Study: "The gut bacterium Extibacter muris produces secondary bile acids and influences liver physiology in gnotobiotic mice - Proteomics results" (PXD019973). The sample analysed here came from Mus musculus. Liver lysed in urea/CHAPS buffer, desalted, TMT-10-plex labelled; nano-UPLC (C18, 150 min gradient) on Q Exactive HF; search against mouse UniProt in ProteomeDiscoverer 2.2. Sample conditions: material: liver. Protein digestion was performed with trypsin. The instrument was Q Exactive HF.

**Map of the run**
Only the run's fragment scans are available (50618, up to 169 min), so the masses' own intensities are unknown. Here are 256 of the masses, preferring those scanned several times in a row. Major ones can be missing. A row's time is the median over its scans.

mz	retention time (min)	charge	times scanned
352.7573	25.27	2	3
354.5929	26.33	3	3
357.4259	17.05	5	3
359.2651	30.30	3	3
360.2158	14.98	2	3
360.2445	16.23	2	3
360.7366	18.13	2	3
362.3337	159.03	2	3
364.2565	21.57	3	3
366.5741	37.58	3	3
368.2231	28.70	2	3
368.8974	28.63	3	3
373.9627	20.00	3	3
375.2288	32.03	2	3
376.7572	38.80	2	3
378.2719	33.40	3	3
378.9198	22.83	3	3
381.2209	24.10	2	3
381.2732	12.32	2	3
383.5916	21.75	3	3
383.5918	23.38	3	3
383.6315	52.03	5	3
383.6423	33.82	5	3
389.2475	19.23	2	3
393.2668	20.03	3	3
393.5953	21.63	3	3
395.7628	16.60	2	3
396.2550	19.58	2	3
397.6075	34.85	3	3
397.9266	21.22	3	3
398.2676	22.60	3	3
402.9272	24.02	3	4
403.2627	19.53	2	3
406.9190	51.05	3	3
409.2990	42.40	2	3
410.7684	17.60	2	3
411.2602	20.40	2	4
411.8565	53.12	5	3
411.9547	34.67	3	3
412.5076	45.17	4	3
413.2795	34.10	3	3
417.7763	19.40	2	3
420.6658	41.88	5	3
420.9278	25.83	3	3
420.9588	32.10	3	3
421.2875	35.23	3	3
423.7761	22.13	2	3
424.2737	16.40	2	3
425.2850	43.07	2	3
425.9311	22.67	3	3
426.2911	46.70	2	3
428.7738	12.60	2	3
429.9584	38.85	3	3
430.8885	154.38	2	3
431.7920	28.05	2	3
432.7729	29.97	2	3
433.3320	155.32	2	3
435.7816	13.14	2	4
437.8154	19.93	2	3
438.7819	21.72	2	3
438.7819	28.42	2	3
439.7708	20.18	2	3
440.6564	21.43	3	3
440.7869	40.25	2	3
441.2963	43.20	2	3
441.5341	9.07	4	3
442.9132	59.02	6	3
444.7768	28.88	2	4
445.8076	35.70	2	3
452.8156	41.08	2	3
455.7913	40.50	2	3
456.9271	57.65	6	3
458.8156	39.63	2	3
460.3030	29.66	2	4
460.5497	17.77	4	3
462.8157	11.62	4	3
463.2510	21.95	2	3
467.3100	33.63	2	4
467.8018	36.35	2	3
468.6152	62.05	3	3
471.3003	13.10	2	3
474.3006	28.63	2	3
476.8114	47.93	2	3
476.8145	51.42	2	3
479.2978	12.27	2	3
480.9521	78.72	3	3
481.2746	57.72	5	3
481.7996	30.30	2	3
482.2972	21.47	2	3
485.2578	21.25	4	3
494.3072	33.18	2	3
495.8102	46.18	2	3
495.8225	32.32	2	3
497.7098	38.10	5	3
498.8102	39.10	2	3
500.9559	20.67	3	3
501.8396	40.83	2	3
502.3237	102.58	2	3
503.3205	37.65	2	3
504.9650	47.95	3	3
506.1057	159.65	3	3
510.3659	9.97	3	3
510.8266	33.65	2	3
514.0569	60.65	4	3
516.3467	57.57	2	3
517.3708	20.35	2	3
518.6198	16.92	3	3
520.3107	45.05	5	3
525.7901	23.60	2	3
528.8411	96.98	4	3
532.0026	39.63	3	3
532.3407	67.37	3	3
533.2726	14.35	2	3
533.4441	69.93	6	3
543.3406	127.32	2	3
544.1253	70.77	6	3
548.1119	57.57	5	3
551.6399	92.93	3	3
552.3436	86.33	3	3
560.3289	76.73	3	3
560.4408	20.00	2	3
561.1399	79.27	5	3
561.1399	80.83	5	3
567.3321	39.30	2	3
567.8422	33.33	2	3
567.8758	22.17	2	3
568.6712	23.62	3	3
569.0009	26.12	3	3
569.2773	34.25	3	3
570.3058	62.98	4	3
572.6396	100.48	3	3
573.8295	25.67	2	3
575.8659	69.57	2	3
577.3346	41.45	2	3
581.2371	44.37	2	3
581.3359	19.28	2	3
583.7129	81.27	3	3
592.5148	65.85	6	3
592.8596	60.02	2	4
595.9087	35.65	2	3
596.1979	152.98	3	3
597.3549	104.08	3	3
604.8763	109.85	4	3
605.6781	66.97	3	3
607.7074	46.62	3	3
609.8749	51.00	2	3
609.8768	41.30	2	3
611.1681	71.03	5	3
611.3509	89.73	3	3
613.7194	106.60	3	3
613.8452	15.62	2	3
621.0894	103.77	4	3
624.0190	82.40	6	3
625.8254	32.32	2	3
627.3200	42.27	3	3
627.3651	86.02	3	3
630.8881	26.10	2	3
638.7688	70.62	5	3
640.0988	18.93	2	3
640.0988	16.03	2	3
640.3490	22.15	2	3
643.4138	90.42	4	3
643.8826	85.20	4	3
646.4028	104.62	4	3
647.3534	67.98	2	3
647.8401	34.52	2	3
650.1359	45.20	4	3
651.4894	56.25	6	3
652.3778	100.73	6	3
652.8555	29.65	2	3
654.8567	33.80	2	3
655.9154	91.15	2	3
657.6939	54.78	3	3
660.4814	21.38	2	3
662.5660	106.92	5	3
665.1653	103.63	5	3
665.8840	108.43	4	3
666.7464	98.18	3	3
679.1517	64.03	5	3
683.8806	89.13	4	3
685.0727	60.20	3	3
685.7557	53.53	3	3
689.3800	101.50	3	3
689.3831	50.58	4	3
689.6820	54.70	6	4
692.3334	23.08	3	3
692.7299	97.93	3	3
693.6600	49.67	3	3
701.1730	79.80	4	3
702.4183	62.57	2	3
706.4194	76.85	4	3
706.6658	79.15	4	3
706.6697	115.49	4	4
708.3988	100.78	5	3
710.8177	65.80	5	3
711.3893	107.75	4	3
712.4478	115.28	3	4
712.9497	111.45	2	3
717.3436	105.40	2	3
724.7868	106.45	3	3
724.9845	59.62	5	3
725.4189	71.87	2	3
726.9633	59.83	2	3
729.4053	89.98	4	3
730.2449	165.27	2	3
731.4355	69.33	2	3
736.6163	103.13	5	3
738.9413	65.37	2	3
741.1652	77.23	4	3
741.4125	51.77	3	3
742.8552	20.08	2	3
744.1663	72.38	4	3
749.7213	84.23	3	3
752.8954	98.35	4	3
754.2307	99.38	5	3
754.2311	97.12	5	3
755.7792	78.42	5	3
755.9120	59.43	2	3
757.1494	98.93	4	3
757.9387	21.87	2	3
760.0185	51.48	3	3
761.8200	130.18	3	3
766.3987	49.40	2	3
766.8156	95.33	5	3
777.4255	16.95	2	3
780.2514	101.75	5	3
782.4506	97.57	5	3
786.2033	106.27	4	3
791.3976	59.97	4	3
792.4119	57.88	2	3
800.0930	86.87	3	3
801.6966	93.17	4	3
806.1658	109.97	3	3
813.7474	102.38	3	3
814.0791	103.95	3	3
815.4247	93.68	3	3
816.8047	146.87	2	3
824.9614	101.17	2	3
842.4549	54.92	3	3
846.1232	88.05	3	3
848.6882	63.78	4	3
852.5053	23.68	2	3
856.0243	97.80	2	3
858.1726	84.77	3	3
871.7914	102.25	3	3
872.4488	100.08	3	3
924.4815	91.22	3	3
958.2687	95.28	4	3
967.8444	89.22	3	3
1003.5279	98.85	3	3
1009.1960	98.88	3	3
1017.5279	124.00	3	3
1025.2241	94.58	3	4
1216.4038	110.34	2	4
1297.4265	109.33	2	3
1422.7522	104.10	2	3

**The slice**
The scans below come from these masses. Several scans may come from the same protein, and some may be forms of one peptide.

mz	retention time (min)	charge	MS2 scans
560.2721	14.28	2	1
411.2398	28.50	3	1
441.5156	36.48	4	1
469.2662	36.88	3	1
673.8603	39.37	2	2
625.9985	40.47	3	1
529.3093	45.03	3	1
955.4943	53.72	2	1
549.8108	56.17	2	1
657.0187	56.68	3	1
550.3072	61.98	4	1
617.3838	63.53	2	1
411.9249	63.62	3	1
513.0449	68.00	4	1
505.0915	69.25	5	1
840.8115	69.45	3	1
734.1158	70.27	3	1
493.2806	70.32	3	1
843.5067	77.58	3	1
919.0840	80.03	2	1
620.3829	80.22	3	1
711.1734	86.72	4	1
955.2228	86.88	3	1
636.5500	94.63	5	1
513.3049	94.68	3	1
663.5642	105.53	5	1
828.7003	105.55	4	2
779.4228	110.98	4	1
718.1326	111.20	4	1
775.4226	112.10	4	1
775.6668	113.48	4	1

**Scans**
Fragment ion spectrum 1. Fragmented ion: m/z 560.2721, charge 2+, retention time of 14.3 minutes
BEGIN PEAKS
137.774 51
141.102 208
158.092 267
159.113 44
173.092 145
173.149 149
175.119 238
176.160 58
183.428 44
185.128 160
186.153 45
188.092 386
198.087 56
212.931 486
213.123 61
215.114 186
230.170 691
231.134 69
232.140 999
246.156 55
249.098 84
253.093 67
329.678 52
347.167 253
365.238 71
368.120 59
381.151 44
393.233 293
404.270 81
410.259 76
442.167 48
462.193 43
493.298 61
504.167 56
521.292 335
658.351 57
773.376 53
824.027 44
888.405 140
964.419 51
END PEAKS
Marked peaks: 175.119 y1 +R | 232.140 y2 +G | 347.167 y3 +D | 462.193 y4 +D | 393.233 b1 +[TMT6plex]-Y | 521.292 b2 +Q | 658.351 b3 +H | 773.376 b4 +D | 888.405 b5 +D | 158.092 y1-17 | 215.114 y2-17 | 365.238 a1 | 493.298 a2 | 253.093 internal HD | 368.120 internal HDD | 381.151 internal QHD | 230.170 tag ion
Suggested sequence: [TMT6plex]-YQHDDGR
Certainty: 99%

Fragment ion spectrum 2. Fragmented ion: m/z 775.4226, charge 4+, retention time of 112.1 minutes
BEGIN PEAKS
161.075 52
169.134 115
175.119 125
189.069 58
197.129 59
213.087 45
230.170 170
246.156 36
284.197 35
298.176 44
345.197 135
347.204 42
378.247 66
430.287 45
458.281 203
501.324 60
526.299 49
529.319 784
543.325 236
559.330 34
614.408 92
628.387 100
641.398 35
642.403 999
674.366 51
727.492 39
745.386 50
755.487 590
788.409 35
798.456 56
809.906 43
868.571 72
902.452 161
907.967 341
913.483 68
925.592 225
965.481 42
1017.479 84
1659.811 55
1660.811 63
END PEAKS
Marked peaks: 175.119 y1 +R | 246.156 y2 +A | 347.204 y3 +T | 543.325 y5 +PV | 674.366 y6 +M | 788.409 y7 +N | 902.452 y8 +N | 1017.479 y9 +D | 745.386 y11(2+) +K[TMT6plex]D | 809.906 y12(2+) +E | 907.967 y14(2+) +PV | 965.481 y15(2+) +D | 345.197 b1 +[TMT6plex]-D | 458.281 b2 +L | 529.319 b3 +A | 642.403 b4 +I | 755.487 b5 +L | 868.571 b6 +L | 925.592 b7 +G | 526.299 y5-17 | 430.287 a2 | 501.324 a3 | 614.408 a4 | 727.492 a5 | 161.075 internal GM-28 | 169.134 internal PV-28 | 189.069 internal GM | 197.129 internal PV | 213.087 internal DP | 284.197 internal LLG | 298.176 internal PVT | 798.456 internal PVEK[TMT6plex]D | 913.483 internal PVEK[TMT6plex]DD | 230.170 tag ion
Suggested sequence: [TMT6plex]-DLAILLGMLDPVEK[TMT6plex]DDNNMPVTAR
Certainty: 99%

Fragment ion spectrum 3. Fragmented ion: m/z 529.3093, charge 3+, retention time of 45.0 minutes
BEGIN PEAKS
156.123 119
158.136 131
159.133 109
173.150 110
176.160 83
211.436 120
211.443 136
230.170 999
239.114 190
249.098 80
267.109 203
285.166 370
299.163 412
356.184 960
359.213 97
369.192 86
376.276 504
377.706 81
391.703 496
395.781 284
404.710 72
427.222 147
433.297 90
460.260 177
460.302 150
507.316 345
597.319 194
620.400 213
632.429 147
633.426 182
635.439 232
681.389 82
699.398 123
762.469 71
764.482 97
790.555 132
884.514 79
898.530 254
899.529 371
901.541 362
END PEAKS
Marked peaks: 376.276 y1 +K[TMT6plex] | 507.316 y2 +M | 620.400 y3 +I | 359.213 b1 +[TMT6plex]-E | 460.260 b2 +T | 597.319 b3 +H | 299.163 b3(2+) | 356.184 b4(2+) +N | 391.703 b5(2+) +A | 427.222 b6(2+) +A | 230.170 tag ion
Suggested sequence: [TMT6plex]-ETHNAAIIMK[TMT6plex]
Certainty: 99%

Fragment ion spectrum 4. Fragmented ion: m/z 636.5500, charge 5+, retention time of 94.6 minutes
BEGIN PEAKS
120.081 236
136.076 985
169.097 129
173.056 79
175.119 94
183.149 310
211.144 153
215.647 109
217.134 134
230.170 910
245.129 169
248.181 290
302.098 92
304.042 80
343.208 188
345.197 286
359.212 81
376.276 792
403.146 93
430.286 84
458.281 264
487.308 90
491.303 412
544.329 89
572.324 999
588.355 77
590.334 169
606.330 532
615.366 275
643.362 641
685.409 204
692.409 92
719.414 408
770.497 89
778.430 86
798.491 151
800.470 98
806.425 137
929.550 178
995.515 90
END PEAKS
Marked peaks: 376.276 y1 +K[TMT6plex] | 491.303 y2 +D | 606.330 y3 +D | 719.414 y4 +I | 929.550 y6 +PI | 345.197 b1 +[TMT6plex]-D | 458.281 b2 +I | 572.324 b3 +N | 643.362 b4 +A | 806.425 b5 +Y | 430.286 a2 | 544.329 a3 | 615.366 a4 | 778.430 a5 | 173.056 internal N[Deamidated]G | 183.149 internal LP-28 | 211.144 internal LP | 217.134 internal PF-28 | 245.129 internal PF | 302.098 internal N[Deamidated]GE | 403.146 internal N[Deamidated]GET | 487.308 internal EK[TMT6plex] | 588.355 internal TEK[TMT6plex] | 685.409 internal PTEK[TMT6plex] | 798.491 internal PTEK[TMT6plex]L | 120.081 imm F | 136.076 imm Y | 230.170 tag ion
Suggested sequence: [TMT6plex]-DINAYN[Deamidated]GETPTEK[TMT6plex]LPFPIIDDK[TMT6plex]
Certainty: 60%
Alternatives: [TMT6plex]-DINAYNGETPTEK[TMT6plex]LPFPIIDDK[TMT6plex] with an M+1 precursor (20%); another sequence or form (20%)
The 1 Da shift has two readings: isotope or deamidation.

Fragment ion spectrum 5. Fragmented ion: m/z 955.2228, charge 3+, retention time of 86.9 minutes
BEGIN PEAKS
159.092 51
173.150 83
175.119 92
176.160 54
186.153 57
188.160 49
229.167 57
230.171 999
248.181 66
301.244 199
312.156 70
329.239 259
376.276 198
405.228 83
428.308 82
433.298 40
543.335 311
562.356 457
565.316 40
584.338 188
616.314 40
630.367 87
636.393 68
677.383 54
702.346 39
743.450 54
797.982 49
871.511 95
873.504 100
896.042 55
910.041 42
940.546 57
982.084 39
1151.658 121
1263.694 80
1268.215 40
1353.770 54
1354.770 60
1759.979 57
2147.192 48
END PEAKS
Marked peaks: no assignments
Suggested sequence: no reliable match

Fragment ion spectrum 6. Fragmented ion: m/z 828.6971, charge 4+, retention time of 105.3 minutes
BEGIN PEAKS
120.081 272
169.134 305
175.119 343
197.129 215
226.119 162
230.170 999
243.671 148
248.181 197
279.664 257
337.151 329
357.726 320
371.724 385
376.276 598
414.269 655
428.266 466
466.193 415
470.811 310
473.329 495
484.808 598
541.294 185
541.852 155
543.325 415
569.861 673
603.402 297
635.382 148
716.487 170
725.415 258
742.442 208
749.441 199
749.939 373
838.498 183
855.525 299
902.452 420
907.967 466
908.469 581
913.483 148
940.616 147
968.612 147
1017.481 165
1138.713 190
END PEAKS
Compared with scan 2, the neutral mass is about 213.10 Da heavier. Shared peaks include scan 2's y1, y5, y8, y9 and y14(2+). Shifted by that mass: scan 2's b7 to 1138.713 (b9 here).
Marked peaks: 175.119 y1 +R | 543.325 y5 | 902.452 y8 +NNM | 1017.481 y9 +D | 907.967 y14(2+) | 279.664 b3(2+) +[TMT6plex]-GRD | 742.442 b5 +LA | 371.724 b5(2+) | 855.525 b6 +I | 428.266 b6(2+) | 968.612 b7 +L | 484.808 b7(2+) | 1138.713 b9 +LG | 569.861 b9(2+) | 635.382 b10(2+) +M | 749.441 b12(2+) +LD | 541.294 b3-17 | 725.415 b5-17 | 838.498 b6-17 | 940.616 a7 | 169.134 internal PV-28 | 197.129 internal PV | 913.483 internal PVEK[TMT6plex]DD | 230.170 tag ion | 908.469 y14(2+) isotope
Suggested sequence: [TMT6plex]-GRDLAILLGMLDPVEK[TMT6plex]DDNNMPVTAR
Certainty: 90%

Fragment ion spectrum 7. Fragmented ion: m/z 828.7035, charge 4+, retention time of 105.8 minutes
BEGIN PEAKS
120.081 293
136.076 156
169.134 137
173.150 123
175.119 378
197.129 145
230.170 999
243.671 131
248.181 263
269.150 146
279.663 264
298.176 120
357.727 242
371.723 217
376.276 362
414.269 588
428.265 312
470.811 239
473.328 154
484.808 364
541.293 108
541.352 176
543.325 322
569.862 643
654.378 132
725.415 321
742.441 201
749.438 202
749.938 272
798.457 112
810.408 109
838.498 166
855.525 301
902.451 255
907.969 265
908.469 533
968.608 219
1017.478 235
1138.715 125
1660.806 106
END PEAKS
The same precursor as scan 6. The peaks in common include that scan's b9, b9(2+), b12(2+), y1, y5, y8, y9 and y14(2+).
Marked peaks: 175.119 y1 +R | 543.325 y5 | 902.451 y8 +NNM | 1017.478 y9 +D | 907.969 y14(2+) | 279.663 b3(2+) +[TMT6plex]-GRD | 742.441 b5 +LA | 371.723 b5(2+) | 855.525 b6 +I | 428.265 b6(2+) | 968.608 b7 +L | 484.808 b7(2+) | 541.352 b8(2+) +L | 1138.715 b9 +G | 569.862 b9(2+) | 749.438 b12(2+) +MLD | 541.293 b3-17 | 654.378 b4-17 | 725.415 b5-17 | 838.498 b6-17 | 169.134 internal PV-28 | 197.129 internal PV | 298.176 internal PVT | 798.457 internal PVEK[TMT6plex]D | 230.170 tag ion | 749.938 b12(2+) isotope | 908.469 y14(2+) isotope
Suggested sequence: [TMT6plex]-GRDLAILLGMLDPVEK[TMT6plex]DDNNMPVTAR
Certainty: 90%

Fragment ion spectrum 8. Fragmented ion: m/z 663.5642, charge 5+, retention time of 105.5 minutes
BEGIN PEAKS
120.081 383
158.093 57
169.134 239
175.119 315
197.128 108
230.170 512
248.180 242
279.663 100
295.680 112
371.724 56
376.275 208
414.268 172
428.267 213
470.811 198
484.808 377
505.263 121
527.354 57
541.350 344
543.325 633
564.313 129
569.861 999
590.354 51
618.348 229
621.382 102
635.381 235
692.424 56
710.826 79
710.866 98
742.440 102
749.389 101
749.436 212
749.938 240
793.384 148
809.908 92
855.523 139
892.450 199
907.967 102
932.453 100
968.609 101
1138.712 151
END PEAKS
Marked peaks: 175.119 y1 +R | 543.325 y5 | 809.908 y12(2+) | 907.967 y14(2+) +PV | 279.663 b3(2+) +[TMT6plex]-GRD | 742.440 b5 +LA | 371.724 b5(2+) | 855.523 b6 +I | 428.267 b6(2+) | 968.609 b7 +L | 484.808 b7(2+) | 541.350 b8(2+) +L | 1138.712 b9 +G | 569.861 b9(2+) | 635.381 b10(2+) +M | 749.436 b12(2+) +LD | 158.093 y1-17 | 169.134 internal PV-28 | 197.128 internal PV | 230.170 tag ion | 749.938 b12(2+) isotope
Suggested sequence: [TMT6plex]-GRDLAILLGMLDPVEK[TMT6plex]DDNNMPVTAR with an M+2 precursor
Certainty: 90%

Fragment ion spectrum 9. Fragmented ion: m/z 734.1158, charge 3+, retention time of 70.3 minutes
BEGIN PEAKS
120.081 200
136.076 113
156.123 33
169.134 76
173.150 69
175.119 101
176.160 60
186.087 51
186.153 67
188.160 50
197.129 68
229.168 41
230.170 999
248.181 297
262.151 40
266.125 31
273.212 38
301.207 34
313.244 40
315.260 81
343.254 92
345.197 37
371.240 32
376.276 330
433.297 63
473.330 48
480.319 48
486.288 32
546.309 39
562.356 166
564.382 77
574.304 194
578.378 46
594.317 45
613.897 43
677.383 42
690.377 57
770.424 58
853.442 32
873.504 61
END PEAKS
Marked peaks: 376.276 y1 +K[TMT6plex] | 562.356 y2 +W | 677.383 y3 +D | 873.504 y5 +PV | 343.254 b1 +[TMT6plex]-L | 480.319 b5(2+) | 578.378 b7(2+) +PV | 613.897 b8(2+) +A | 315.260 a1 | 473.330 a3 | 230.170 tag ion
Suggested sequence: [TMT6plex]-LTGTK[TMT6plex]PVATPVDWK[TMT6plex]
Certainty: 99%

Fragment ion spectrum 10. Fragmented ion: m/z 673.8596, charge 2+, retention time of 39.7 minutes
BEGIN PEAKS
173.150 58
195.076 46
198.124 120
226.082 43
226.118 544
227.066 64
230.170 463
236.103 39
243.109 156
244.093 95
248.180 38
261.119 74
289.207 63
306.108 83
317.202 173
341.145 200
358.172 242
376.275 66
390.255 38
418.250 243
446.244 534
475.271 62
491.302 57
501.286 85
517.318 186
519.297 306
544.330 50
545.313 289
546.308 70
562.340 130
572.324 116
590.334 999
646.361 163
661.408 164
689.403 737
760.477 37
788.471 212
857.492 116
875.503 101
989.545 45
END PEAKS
Marked peaks: 261.119 y2 +QN | 358.172 y3 +P | 317.202 b1 +[TMT6plex]-S | 418.250 b2 +T | 519.297 b3 +T | 590.334 b4 +A | 689.403 b5 +V | 788.471 b6 +V | 875.503 b7 +S | 989.545 b8 +N | 243.109 y2-18 | 244.093 y2-17 | 341.145 y3-17 | 501.286 b3-18 | 572.324 b4-18 | 857.492 b7-18 | 289.207 a1 | 390.255 a2 | 491.302 a3 | 562.340 a4 | 661.408 a5 | 760.477 a6 | 198.124 internal PQ-28 | 226.118 internal PQ | 230.170 tag ion
Suggested sequence: [TMT6plex]-STTAVVSNPQN
Certainty: 99%

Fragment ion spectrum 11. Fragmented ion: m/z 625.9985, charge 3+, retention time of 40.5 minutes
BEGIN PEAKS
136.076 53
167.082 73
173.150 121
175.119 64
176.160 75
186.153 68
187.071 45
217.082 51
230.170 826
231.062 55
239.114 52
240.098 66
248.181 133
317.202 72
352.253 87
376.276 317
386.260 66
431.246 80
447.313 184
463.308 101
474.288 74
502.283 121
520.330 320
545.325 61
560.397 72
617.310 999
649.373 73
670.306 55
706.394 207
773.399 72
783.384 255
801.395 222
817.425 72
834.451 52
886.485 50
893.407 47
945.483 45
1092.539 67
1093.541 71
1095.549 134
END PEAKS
Marked peaks: 376.276 y1 +K[TMT6plex] | 463.308 y2 +S | 520.330 y3 +G | 649.373 y4 +E | 706.394 y5 +G | 834.451 y6 +Q | 317.202 b1 +[TMT6plex]-S | 431.246 b3 +GG | 502.283 b4 +A | 617.310 b5 +D | 801.395 b7 +PS | 817.425 y6-17 | 945.483 y7-17 | 783.384 b7-18 | 474.288 a4 | 773.399 a7 | 187.071 internal AD | 230.170 tag ion
Suggested sequence: [TMT6plex]-SGGADPSLQQGEGSK[TMT6plex]
Certainty: 99%

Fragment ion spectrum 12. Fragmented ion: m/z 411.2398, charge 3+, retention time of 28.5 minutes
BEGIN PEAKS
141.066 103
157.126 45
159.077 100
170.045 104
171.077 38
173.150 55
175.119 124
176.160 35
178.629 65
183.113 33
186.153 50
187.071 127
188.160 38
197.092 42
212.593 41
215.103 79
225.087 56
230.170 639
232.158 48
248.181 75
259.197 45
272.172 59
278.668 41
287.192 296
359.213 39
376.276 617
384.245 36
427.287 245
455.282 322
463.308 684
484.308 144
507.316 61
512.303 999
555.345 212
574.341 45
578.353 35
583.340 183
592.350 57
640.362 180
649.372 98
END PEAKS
Marked peaks: 376.276 y1 +K[TMT6plex] | 463.308 y2 +S | 232.158 y2(2+) | 592.350 y3 +E | 649.372 y4 +G | 287.192 b1 +[TMT6plex]-G | 384.245 b2 +P | 455.282 b3 +A | 512.303 b4 +G | 583.340 b5 +A | 640.362 b6 +G | 574.341 y3-18 | 259.197 a1 | 427.287 a3 | 484.308 a4 | 555.345 a5 | 159.077 internal GE-28 | 187.071 internal GE | 230.170 tag ion
Suggested sequence: [TMT6plex]-GPAGAGESK[TMT6plex]
Certainty: 99%

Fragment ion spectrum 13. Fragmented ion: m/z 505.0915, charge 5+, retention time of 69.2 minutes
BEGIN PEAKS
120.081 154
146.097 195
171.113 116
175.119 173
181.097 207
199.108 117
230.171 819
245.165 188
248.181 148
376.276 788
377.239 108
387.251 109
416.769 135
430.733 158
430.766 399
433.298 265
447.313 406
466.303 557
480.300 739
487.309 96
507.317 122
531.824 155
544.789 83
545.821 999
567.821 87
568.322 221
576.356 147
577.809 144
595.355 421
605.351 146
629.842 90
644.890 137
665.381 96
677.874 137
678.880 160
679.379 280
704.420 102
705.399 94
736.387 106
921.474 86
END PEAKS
Marked peaks: 376.276 y1 +K[TMT6plex] | 447.313 y2 +A | 576.356 y3 +E | 705.399 y4 +E | 921.474 y6 +SE | 387.251 b3(2+) +[TMT6plex]-K[TMT6plex]GE | 430.766 b4(2+) +S | 480.300 b5(2+) +V | 545.821 b6(2+) +M | 595.355 b7(2+) +V | 644.890 b8(2+) +V | 171.113 internal PT-28 | 181.097 internal PT-18 | 199.108 internal PT | 230.171 tag ion
Suggested sequence: [TMT6plex]-K[TMT6plex]GESVMVVPTLSEEEAK[TMT6plex] with an M+1 precursor
Certainty: 99%

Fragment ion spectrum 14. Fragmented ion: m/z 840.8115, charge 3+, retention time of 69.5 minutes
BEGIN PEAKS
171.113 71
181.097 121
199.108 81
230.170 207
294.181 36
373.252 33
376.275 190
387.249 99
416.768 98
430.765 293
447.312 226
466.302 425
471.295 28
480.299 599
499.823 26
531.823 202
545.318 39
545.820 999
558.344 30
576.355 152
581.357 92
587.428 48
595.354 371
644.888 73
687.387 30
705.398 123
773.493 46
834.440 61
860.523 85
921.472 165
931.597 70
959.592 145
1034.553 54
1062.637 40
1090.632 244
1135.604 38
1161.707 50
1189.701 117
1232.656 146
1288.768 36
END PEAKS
Marked peaks: 376.275 y1 +K[TMT6plex] | 447.312 y2 +A | 576.355 y3 +E | 705.398 y4 +E | 834.440 y5 +E | 921.472 y6 +S | 1034.553 y7 +L | 1135.604 y8 +T | 1232.656 y9 +P | 587.428 b1 +[TMT6plex]-K[TMT6plex] | 773.493 b3 +GE | 387.249 b3(2+) | 860.523 b4 +S | 430.765 b4(2+) | 959.592 b5 +V | 480.299 b5(2+) | 1090.632 b6 +M | 545.820 b6(2+) | 1189.701 b7 +V | 595.354 b7(2+) | 1288.768 b8 +V | 644.888 b8(2+) | 558.344 y3-18 | 687.387 y4-18 | 471.295 b5-18(2+) | 931.597 a5 | 1062.637 a6 | 1161.707 a7 | 171.113 internal PT-28 | 181.097 internal PT-18 | 199.108 internal PT | 230.170 tag ion
Suggested sequence: [TMT6plex]-K[TMT6plex]GESVMVVPTLSEEEAK[TMT6plex]
Certainty: 99%

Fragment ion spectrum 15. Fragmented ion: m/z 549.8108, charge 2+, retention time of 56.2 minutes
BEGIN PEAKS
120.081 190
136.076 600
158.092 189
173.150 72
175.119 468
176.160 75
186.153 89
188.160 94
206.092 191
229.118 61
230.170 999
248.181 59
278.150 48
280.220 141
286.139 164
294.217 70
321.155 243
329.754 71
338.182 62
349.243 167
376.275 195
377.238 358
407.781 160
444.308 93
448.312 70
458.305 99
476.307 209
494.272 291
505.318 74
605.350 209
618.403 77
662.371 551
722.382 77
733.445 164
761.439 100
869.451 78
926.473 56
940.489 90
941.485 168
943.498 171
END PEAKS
Marked peaks: 175.119 y1 +R | 338.182 y2 +Y | 494.272 y4 +GV | 722.382 y6 +VE | 377.238 b1 +[TMT6plex]-F | 476.307 b2 +V | 605.350 b3 +E | 662.371 b4 +G | 761.439 b5 +V | 158.092 y1-17 | 321.155 y2-17 | 349.243 a1 | 448.312 a2 | 733.445 a5 | 229.118 internal VE | 286.139 internal VEG | 120.081 imm F | 136.076 imm Y | 230.170 tag ion
Suggested sequence: [TMT6plex]-FVEGVYR
Certainty: 99%

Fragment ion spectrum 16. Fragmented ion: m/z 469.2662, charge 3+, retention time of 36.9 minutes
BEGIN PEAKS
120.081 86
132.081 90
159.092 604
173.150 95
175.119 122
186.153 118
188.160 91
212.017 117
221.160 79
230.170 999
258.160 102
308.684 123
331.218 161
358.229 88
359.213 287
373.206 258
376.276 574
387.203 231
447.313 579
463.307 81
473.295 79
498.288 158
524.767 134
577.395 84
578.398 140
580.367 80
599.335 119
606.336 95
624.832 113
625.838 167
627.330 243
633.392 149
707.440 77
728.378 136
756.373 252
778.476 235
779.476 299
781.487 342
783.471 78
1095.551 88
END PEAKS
Marked peaks: 376.276 y1 +K[TMT6plex] | 447.313 y2 +A | 633.392 y3 +W | 359.213 b1 +[TMT6plex]-E | 258.160 b2(2+) +R | 387.203 b4(2+) +EE | 308.684 y3-17(2+) | 373.206 y4-17(2+) | 498.288 b2-17 | 627.330 b3-17 | 756.373 b4-17 | 331.218 a1 | 159.092 imm W | 230.170 tag ion
Suggested sequence: [TMT6plex]-EREEWAK[TMT6plex]
Certainty: 99%

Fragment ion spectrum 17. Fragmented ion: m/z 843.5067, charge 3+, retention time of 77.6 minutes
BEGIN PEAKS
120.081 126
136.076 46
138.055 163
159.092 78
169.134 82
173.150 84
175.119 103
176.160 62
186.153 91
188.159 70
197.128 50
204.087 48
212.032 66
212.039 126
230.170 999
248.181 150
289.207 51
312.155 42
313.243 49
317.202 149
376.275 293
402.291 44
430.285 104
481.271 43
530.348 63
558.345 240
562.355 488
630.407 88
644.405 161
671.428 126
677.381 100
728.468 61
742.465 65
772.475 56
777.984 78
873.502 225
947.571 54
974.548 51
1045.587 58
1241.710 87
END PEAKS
Against scan 9, this peptide measures about 328.17 Da heavier. The peaks in common include that scan's y1, y2, y3 and y5. Moved by the same mass, divided by the ion's charge: that scan's b1 to 671.428 (b4 here), b5(2+) to 644.405 (b8(2+) here), b7(2+) to 742.465 (b10(2+) here), b8(2+) to 777.984 (b11(2+) here).
Marked peaks: 376.275 y1 +K[TMT6plex] | 562.355 y2 +W | 677.381 y3 +D | 873.502 y5 +PV | 974.548 y6 +T | 1045.587 y7 +A | 1241.710 y9 +PV | 317.202 b1 +[TMT6plex]-S | 430.285 b2 +L | 558.345 b3 +Q | 671.428 b4 +L | 772.475 b5 +T | 644.405 b8(2+) +GTK[TMT6plex] | 742.465 b10(2+) +PV | 777.984 b11(2+) +A | 289.207 a1 | 402.291 a2 | 530.348 a3 | 169.134 internal PV-28 | 197.128 internal PV | 312.155 internal PVD | 159.092 imm W | 230.170 tag ion
Suggested sequence: [TMT6plex]-SLQLTGTK[TMT6plex]PVATPVDWK[TMT6plex]
Certainty: 99%

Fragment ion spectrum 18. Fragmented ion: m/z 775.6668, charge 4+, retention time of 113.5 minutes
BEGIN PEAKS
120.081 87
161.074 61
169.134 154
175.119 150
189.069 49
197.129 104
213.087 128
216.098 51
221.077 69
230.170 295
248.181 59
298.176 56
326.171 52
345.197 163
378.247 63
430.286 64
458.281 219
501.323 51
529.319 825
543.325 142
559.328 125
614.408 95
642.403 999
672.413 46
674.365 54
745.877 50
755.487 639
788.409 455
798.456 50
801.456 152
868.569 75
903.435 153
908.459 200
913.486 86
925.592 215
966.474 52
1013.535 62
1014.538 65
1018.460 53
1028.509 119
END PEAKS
Relative to scan 2, the neutral mass is about 0.98 Da heavier. The peaks in common include that scan's b4, b5, b6, b7, y1, y5, y6 and y7. Shifted by that mass, divided by the ion's charge: scan 2's y8 to 903.435, y9 to 1018.460, y11(2+) to 745.877, y14(2+) to 908.459.
Marked peaks: 175.119 y1 +R | 543.325 y5 | 674.365 y6 +M | 788.409 y7 +N | 903.435 y8 +N[Deamidated] | 1018.460 y9 +D | 745.877 y11(2+) +K[TMT6plex]D | 908.459 y14(2+) +PVE | 345.197 b1 +[TMT6plex]-D | 458.281 b2 +L | 529.319 b3 +A | 642.403 b4 +I | 755.487 b5 +L | 868.569 b6 +L | 925.592 b7 +G | 430.286 a2 | 501.323 a3 | 614.408 a4 | 161.074 internal GM-28 | 169.134 internal PV-28 | 189.069 internal GM | 197.129 internal PV | 213.087 internal DP | 298.176 internal PVT | 326.171 internal LDP | 798.456 internal PVEK[TMT6plex]D | 913.486 internal PVEK[TMT6plex]DD | 230.170 tag ion
Suggested sequence: [TMT6plex]-DLAILLGMLDPVEK[TMT6plex]DDN[Deamidated]NMPVTAR
Certainty: 95%

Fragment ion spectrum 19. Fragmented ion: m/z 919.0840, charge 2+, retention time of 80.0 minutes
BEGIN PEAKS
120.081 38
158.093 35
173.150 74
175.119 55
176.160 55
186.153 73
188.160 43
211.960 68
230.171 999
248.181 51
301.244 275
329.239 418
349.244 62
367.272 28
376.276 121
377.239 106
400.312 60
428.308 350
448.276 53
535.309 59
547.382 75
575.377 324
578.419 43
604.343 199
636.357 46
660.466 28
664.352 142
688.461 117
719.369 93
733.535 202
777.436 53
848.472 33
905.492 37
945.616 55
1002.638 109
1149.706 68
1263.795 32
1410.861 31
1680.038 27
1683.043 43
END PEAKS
Marked peaks: 376.276 y1 +K[TMT6plex] | 733.535 y2 +K[TMT6plex] | 945.616 y4 +PD | 1002.638 y5 +G | 1149.706 y6 +F | 329.239 b1 +[TMT6plex]-V | 428.308 b2 +V | 575.377 b3 +F | 688.461 b4 +I | 301.244 a1 | 400.312 a2 | 547.382 a3 | 660.466 a4 | 120.081 imm F | 230.171 tag ion
Suggested sequence: [TMT6plex]-VVFIFGPDK[TMT6plex]K[TMT6plex]
Certainty: 99%

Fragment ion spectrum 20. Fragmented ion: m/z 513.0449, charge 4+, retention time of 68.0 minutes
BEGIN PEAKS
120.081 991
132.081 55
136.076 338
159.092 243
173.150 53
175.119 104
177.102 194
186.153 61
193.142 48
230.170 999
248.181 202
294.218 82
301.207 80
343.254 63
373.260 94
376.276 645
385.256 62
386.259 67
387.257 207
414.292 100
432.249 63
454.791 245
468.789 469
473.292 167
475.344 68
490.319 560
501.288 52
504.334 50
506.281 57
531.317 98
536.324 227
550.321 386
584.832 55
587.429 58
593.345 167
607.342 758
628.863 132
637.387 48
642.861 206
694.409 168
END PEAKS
Marked peaks: 376.276 y1 +K[TMT6plex] | 490.319 y2 +N | 637.387 y3 +F | 694.409 y4 +G | 587.429 b1 +[TMT6plex]-K[TMT6plex] | 294.218 b1(2+) | 387.257 b2(2+) +W | 468.789 b3(2+) +Y | 550.321 b4(2+) +Y | 607.342 b5(2+) +N | 642.861 b6(2+) +A | 473.292 y2-17 | 120.081 imm F | 136.076 imm Y | 159.092 imm W | 230.170 tag ion
Suggested sequence: [TMT6plex]-K[TMT6plex]WYYNAAGFNK[TMT6plex]
Certainty: 99%

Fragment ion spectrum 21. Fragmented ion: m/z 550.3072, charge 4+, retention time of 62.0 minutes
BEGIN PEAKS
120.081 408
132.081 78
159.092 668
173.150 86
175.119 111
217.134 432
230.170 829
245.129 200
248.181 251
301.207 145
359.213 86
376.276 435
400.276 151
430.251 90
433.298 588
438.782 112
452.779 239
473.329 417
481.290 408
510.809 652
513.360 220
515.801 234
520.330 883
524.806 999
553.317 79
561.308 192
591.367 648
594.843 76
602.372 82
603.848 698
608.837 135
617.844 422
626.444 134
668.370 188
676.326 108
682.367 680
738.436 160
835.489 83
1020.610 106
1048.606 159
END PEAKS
Marked peaks: 376.276 y1 +K[TMT6plex] | 433.298 y2 +G | 520.330 y3 +S | 591.367 y4 +A | 738.436 y5 +F | 835.489 y6 +P | 452.779 b4(2+) | 481.290 b5(2+) +G | 1048.606 b6 +S | 524.806 b6(2+) | 617.844 b7(2+) +W | 682.367 b8(2+) +E | 515.801 b6-18(2+) | 608.837 b7-18(2+) | 1020.610 a6 | 217.134 internal PF-28 | 245.129 internal PF | 120.081 imm F | 159.092 imm W | 230.170 tag ion
Suggested sequence: [TMT6plex]-K[TMT6plex]TSEGSWEPFASGK[TMT6plex]
Certainty: 99%

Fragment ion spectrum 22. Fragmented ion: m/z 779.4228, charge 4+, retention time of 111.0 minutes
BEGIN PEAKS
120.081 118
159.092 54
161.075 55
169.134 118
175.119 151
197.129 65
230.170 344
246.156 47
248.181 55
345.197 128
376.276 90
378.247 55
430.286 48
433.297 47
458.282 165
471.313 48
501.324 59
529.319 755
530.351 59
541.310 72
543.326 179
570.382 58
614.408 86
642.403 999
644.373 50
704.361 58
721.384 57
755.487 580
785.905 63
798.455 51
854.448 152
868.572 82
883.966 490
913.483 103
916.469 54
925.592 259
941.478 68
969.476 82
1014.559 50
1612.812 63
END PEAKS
Against scan 2, this peptide measures about 16.00 Da heavier. Recurring here: that scan's b3, b4, b5, b6, b7, y1, y2 and y5.
Marked peaks: 175.119 y1 +R | 246.156 y2 +A | 543.326 y5 +PVT | 345.197 b1 +[TMT6plex]-D | 458.282 b2 +L | 529.319 b3 +A | 642.403 b4 +I | 755.487 b5 +L | 868.572 b6 +L | 925.592 b7 +G | 854.448 y8-64 | 969.476 y9-64 | 430.286 a2 | 501.324 a3 | 614.408 a4 | 169.134 internal PV-28 | 197.129 internal PV | 798.455 internal PVEK[TMT6plex]D | 913.483 internal PVEK[TMT6plex]DD | 230.170 tag ion
Suggested sequence: [TMT6plex]-DLAILLGMLDPVEK[TMT6plex]DDNNM[Oxidation]PVTAR
Certainty: 60%
Alternatives: [TMT6plex]-DLAILLGM[Oxidation]LDPVEK[TMT6plex]DDNNMPVTAR (30%)
Positional isomers that this scan does not fully resolve.

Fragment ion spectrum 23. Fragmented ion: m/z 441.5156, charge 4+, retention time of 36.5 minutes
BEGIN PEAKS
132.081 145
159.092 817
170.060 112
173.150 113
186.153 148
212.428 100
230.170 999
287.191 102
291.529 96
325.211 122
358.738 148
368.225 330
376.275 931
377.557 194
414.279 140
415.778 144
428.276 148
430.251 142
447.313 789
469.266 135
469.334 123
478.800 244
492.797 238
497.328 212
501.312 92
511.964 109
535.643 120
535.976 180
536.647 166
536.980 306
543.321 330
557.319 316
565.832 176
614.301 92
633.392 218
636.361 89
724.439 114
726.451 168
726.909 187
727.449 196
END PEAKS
Against scan 16, this peptide measures about 357.26 Da heavier. Shared peaks include scan 16's y1, y2 and y3. Shifted by that mass, divided by the ion's charge: that scan's b4(2+) to 565.832 (b5(2+) here).
Marked peaks: 376.275 y1 +K[TMT6plex] | 447.313 y2 +A | 633.392 y3 +W | 358.738 b2(2+) +[TMT6plex]-K[TMT6plex]E | 291.529 b3(3+) +R | 501.312 b4(2+) +E | 565.832 b5(2+) +E | 377.557 b5(3+) | 428.276 b3-17(2+) | 492.797 b4-17(2+) | 557.319 b5-17(2+) | 159.092 imm W | 230.170 tag ion
Suggested sequence: [TMT6plex]-K[TMT6plex]EREEWAK[TMT6plex]
Certainty: 99%

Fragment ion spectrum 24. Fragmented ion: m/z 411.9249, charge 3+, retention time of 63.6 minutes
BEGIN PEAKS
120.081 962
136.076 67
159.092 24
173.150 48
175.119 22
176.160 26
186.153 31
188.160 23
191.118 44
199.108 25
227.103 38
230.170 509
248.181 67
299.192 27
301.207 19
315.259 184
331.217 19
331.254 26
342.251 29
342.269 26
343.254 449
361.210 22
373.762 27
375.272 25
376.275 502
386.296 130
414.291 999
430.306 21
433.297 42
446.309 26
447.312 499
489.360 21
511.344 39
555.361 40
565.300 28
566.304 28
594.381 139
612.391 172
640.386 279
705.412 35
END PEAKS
Marked peaks: 376.275 y1 +K[TMT6plex] | 447.312 y2 +A | 594.381 y3 +F | 343.254 b1 +[TMT6plex]-L | 414.291 b2 +A | 511.344 b3 +P | 640.386 b4 +E | 705.412 y4-18 | 315.259 a1 | 386.296 a2 | 612.391 a4 | 199.108 internal PE-28 | 227.103 internal PE | 120.081 imm F | 230.170 tag ion
Suggested sequence: [TMT6plex]-LAPEFAK[TMT6plex]
Certainty: 99%

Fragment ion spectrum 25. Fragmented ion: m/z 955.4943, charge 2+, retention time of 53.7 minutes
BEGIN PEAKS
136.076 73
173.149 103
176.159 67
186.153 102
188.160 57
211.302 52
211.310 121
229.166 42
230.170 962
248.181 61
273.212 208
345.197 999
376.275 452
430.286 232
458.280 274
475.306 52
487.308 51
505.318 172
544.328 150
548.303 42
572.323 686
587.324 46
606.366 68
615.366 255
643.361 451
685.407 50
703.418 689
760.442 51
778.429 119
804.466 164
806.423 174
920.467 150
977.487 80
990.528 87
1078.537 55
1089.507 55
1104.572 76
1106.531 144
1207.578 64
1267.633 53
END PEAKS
Marked peaks: 376.275 y1 +K[TMT6plex] | 505.318 y2 +E | 606.366 y3 +T | 703.418 y4 +P | 804.466 y5 +T | 990.528 y7 +GE | 1104.572 y8 +N | 1267.633 y9 +Y | 345.197 b1 +[TMT6plex]-D | 458.280 b2 +I | 572.323 b3 +N | 643.361 b4 +A | 806.423 b5 +Y | 920.467 b6 +N | 977.487 b7 +G | 1106.531 b8 +E | 1207.578 b9 +T | 487.308 y2-18 | 685.407 y4-18 | 1089.507 b8-17 | 430.286 a2 | 544.328 a3 | 615.366 a4 | 778.429 a5 | 1078.537 a8 | 136.076 imm Y | 230.170 tag ion
Suggested sequence: [TMT6plex]-DINAYNGETPTEK[TMT6plex]
Certainty: 90%

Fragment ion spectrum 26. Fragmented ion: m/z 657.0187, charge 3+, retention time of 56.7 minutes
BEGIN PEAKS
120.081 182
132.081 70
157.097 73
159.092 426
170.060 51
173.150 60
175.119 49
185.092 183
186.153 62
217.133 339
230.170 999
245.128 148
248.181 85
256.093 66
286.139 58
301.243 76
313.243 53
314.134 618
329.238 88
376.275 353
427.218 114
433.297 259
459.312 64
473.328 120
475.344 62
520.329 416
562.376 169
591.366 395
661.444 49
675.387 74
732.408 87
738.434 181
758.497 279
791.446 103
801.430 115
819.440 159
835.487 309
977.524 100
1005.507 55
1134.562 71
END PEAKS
Relative to scan 21, this peptide measures about 229.17 Da lighter. The peaks in common include that scan's y1, y2, y3, y4, y5 and y6. Shifted by that mass: scan 21's b6 to 819.440.
Marked peaks: 376.275 y1 +K[TMT6plex] | 433.297 y2 +G | 520.329 y3 +S | 591.366 y4 +A | 738.434 y5 +F | 835.487 y6 +P | 459.312 b2 +K[TMT6plex]T | 675.387 b4 +SE | 732.408 b5 +G | 819.440 b6 +S | 1134.562 b8 +WE | 801.430 b6-18 | 791.446 a6 | 217.133 internal PF-28 | 245.128 internal PF | 120.081 imm F | 159.092 imm W | 230.170 tag ion
Suggested sequence: K[TMT6plex]TSEGSWEPFASGK[TMT6plex]
Certainty: 90%
Alternatives: [TMT6plex]-KTSEGSWEPFASGK[TMT6plex] (10%)
Positional isomers that this scan does not fully resolve.

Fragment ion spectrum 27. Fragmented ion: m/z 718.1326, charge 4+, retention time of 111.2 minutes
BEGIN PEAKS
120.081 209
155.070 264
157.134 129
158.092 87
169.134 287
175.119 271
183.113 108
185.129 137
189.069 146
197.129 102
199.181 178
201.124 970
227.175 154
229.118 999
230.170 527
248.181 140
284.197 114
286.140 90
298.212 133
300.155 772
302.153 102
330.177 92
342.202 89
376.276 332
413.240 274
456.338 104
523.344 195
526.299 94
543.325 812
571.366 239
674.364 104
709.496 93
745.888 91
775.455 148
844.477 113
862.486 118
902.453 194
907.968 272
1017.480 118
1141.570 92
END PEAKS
Relative to scan 2, the neutral mass is about 229.16 Da lighter. The peaks in common include scan 2's y1, y5, y6, y8, y9 and y14(2+). Shifted by that mass: scan 2's b2 to 229.118, b3 to 300.155, b4 to 413.240.
Marked peaks: 175.119 y1 +R | 543.325 y5 | 674.364 y6 +M | 902.453 y8 +NN | 1017.480 y9 +D | 907.968 y14(2+) | 229.118 b2 +DL | 300.155 b3 +A | 413.240 b4 +I | 158.092 y1-17 | 330.177 y3-17 | 526.299 y5-17 | 201.124 a2 | 157.134 internal LA-28 | 169.134 internal PV-28 | 185.129 internal LA | 189.069 internal GM | 197.129 internal PV | 199.181 internal IL-28 | 227.175 internal IL | 284.197 internal LLG | 298.212 internal LAI | 302.153 internal LGM | 230.170 tag ion
Suggested sequence: DLAILLGMLDPVEK[TMT6plex]DDNNMPVTAR
Certainty: 90%

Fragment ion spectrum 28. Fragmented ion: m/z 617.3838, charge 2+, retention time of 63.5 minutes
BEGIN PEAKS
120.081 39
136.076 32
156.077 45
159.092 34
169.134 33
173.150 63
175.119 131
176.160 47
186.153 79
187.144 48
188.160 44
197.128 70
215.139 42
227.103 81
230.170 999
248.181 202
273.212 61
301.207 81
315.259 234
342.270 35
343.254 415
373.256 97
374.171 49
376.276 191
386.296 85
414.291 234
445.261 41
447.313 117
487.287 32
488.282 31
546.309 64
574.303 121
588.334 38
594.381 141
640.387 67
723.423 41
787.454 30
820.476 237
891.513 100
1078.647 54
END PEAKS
The same neutral mass as scan 24, at another charge and at about the same time. Recurring here: that scan's b1, b2, b4, y1, y2 and y3.
Marked peaks: 376.276 y1 +K[TMT6plex] | 447.313 y2 +A | 594.381 y3 +F | 723.423 y4 +E | 820.476 y5 +P | 891.513 y6 +A | 343.254 b1 +[TMT6plex]-L | 414.291 b2 +A | 640.387 b4 +PE | 787.454 b5 +F | 315.259 a1 | 386.296 a2 | 227.103 internal PE | 374.171 internal PEF | 120.081 imm F | 230.170 tag ion
Suggested sequence: [TMT6plex]-LAPEFAK[TMT6plex]
Certainty: 99%

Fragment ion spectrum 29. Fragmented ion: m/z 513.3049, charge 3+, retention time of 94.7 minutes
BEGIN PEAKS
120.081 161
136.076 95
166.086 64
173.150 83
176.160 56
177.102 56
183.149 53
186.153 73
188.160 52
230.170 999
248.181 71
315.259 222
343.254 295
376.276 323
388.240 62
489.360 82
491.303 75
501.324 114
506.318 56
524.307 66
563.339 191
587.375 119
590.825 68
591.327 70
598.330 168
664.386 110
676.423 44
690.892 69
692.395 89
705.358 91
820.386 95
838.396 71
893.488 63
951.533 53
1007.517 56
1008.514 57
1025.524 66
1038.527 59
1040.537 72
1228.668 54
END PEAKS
Marked peaks: 376.276 y1 +K[TMT6plex] | 491.303 y2 +D | 951.533 y6 | 598.330 y8(2+) +PF | 343.254 b1 +[TMT6plex]-L | 587.375 b3 +PF | 315.259 a1 | 705.358 internal PFPIID[Cation:Na] | 120.081 imm F | 230.170 tag ion
Suggested sequence: [TMT6plex]-LPFPIIDDK[TMT6plex] and a sodium ion in place of a proton (+21.982 Da), position not fixed by the fragments
Certainty: 90%

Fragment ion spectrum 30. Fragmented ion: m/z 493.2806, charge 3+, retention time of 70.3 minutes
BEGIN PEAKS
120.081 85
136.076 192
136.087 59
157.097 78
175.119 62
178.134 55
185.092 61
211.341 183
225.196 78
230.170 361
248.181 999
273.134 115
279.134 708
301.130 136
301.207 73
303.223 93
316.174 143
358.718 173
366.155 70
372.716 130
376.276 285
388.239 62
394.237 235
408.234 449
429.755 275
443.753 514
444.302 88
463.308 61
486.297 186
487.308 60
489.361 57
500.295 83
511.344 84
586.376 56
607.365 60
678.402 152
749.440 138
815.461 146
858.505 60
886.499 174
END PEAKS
Marked peaks: 279.134 y2 +PY | 316.174 b3(2+) +[TMT6plex]-HYT | 372.716 b4(2+) +I | 815.461 b5 +A | 408.234 b5(2+) | 886.499 b6 +A | 443.753 b6(2+) | 500.295 b7(2+) +L | 858.505 a6 | 136.076 imm Y | 230.170 tag ion
Suggested sequence: [TMT6plex]-HYTIAALLSPY
Certainty: 99%

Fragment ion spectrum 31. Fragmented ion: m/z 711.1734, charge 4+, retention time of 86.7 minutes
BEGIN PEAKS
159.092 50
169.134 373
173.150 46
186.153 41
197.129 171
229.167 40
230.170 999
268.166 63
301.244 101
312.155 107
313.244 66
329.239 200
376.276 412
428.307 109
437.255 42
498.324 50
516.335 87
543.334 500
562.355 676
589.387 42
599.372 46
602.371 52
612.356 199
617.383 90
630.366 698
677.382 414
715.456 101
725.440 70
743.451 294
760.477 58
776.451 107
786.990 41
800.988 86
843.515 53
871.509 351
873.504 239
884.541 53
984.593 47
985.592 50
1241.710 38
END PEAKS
Compared with scan 17, this peptide measures about 313.17 Da heavier. The peaks in common include that scan's y1, y2, y3, y5 and y9. Moved by the same mass, divided by the ion's charge: that scan's b1 to 630.366 (b4 here), b2 to 743.451 (b5 here), b3 to 871.509 (b6 here), b4 to 984.593 (b7 here), b8(2+) to 800.988 (b11(2+) here).
Marked peaks: 376.276 y1 +K[TMT6plex] | 562.355 y2 +W | 677.382 y3 +D | 776.451 y4 +V | 873.504 y5 +P | 437.255 y5(2+) | 1241.710 y9 | 329.239 b1 +[TMT6plex]-V | 428.307 b2 +V | 543.334 b3 +D | 630.366 b4 +S | 743.451 b5 +L | 871.509 b6 +Q | 984.593 b7 +L | 800.988 b11(2+) | 612.356 b4-18 | 725.440 b5-18 | 301.244 a1 | 602.371 a4 | 715.456 a5 | 843.515 a6 | 169.134 internal PV-28 | 197.129 internal PV | 268.166 internal PVA | 312.155 internal PVD | 498.324 internal GTK[TMT6plex]-18 | 516.335 internal GTK[TMT6plex] | 617.383 internal TGTK[TMT6plex] | 159.092 imm W | 230.170 tag ion | 985.592 b7 isotope
Suggested sequence: [TMT6plex]-VVDSLQLTGTK[TMT6plex]PVATPVDWK[TMT6plex]
Certainty: 99%

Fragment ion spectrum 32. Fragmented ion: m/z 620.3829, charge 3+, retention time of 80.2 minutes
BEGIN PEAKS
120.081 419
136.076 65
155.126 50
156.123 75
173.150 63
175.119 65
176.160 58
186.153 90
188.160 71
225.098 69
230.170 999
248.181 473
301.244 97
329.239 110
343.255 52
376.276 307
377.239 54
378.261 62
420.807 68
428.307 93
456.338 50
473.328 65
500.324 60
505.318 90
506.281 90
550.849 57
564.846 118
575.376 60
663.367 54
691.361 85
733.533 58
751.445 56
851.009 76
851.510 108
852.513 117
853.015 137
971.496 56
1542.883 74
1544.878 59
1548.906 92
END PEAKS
Compared with scan 19, the neutral mass is about 21.97 Da heavier. Recurring here: scan 19's b1, b2, b3, y1 and y2.
Marked peaks: 376.276 y1 +K[TMT6plex] | 733.533 y2 +K[TMT6plex] | 329.239 b1 +[TMT6plex]-V | 428.307 b2 +V | 575.376 b3 +F | 301.244 a1 | 120.081 imm F | 230.170 tag ion
Suggested sequence: [TMT6plex]-VVFIFGPDK[TMT6plex]K[TMT6plex] + a sodium ion in place of a proton (+21.982 Da) (site open)
Certainty: 90%

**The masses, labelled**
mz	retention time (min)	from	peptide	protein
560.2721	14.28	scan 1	[TMT6plex]-YQHDDGR	Gmfb
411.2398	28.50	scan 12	[TMT6plex]-GPAGAGESK[TMT6plex]	Ttr
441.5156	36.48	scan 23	[TMT6plex]-K[TMT6plex]EREEWAK[TMT6plex]	Uqcrb
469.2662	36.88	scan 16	[TMT6plex]-EREEWAK[TMT6plex]	Uqcrb
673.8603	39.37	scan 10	[TMT6plex]-STTAVVSNPQN	Ttr
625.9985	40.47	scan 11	[TMT6plex]-SGGADPSLQQGEGSK[TMT6plex]	Srp19
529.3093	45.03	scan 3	[TMT6plex]-ETHNAAIIMK[TMT6plex]	Gmfb
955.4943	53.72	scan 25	[TMT6plex]-DINAYNGETPTEK[TMT6plex]	Prdx6
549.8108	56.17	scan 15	[TMT6plex]-FVEGVYR	Ttr
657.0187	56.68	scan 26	K[TMT6plex]TSEGSWEPFASGK[TMT6plex] (site uncertain)	Ttr
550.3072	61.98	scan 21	[TMT6plex]-K[TMT6plex]TSEGSWEPFASGK[TMT6plex]	Ttr
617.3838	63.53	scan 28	[TMT6plex]-LAPEFAK[TMT6plex]	Prdx6
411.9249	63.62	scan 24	[TMT6plex]-LAPEFAK[TMT6plex]	Prdx6
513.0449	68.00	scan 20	[TMT6plex]-K[TMT6plex]WYYNAAGFNK[TMT6plex]	Uqcrb
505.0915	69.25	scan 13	[TMT6plex]-K[TMT6plex]GESVMVVPTLSEEEAK[TMT6plex] with an M+1 precursor	Prdx6
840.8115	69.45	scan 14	[TMT6plex]-K[TMT6plex]GESVMVVPTLSEEEAK[TMT6plex]	Prdx6
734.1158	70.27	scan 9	[TMT6plex]-LTGTK[TMT6plex]PVATPVDWK[TMT6plex]	Prdx6
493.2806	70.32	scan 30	[TMT6plex]-HYTIAALLSPY	Ttr
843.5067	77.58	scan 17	[TMT6plex]-SLQLTGTK[TMT6plex]PVATPVDWK[TMT6plex]	Prdx6
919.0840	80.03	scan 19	[TMT6plex]-VVFIFGPDK[TMT6plex]K[TMT6plex]	Prdx6
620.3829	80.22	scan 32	[TMT6plex]-VVFIFGPDK[TMT6plex]K[TMT6plex] + a sodium ion in place of a proton (+21.982 Da) (site open)	Prdx6
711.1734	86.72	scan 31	[TMT6plex]-VVDSLQLTGTK[TMT6plex]PVATPVDWK[TMT6plex]	Prdx6
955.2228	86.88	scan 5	not assigned	-
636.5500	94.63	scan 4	[TMT6plex]-DINAYN[Deamidated]GETPTEK[TMT6plex]LPFPIIDDK[TMT6plex] (uncertain)	Prdx6, if the peptide is right
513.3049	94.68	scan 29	[TMT6plex]-LPFPIIDDK[TMT6plex] + a sodium ion in place of a proton (+21.982 Da) (site open)	Prdx6
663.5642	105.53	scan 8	[TMT6plex]-GRDLAILLGMLDPVEK[TMT6plex]DDNNMPVTAR with an M+2 precursor	Prdx6
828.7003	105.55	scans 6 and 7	[TMT6plex]-GRDLAILLGMLDPVEK[TMT6plex]DDNNMPVTAR	Prdx6
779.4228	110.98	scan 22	[TMT6plex]-DLAILLGMLDPVEK[TMT6plex]DDNNM[Oxidation]PVTAR (site uncertain)	Prdx6
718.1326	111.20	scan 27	DLAILLGMLDPVEK[TMT6plex]DDNNMPVTAR	Prdx6
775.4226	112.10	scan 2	[TMT6plex]-DLAILLGMLDPVEK[TMT6plex]DDNNMPVTAR	Prdx6
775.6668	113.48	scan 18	[TMT6plex]-DLAILLGMLDPVEK[TMT6plex]DDN[Deamidated]NMPVTAR	Prdx6

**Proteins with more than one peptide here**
- Scans 1 and 3: 2 peptides of Glia maturation factor beta (Gmfb, Q9CQI3). These scans cover residues 26-35 and 75-81 of its 142 residues.
- Scans 2, 6, 7, 8, 9, 13, 14, 17, 18, 19, 22, 24, 25, 27, 28, 29, 31 and 32: 10 peptides of Peroxiredoxin-6 (Prdx6, O08709). These scans cover residues 57-63, 85-142 and 163-199 of its 224 residues. Scan 4 may belong here too.
- Scans 10, 12, 15, 21, 26 and 30: 5 peptides of Transthyretin (Ttr, P07309). These scans cover residues 21-29, 55-68, 84-90, 124-134 and 137-147 of its 147 residues.
- Scans 16, 20 and 23: 3 peptides of Cytochrome b-c1 complex subunit 7 (Uqcrb, Q9D855). These scans cover residues 19-29 and 103-110 of its 111 residues.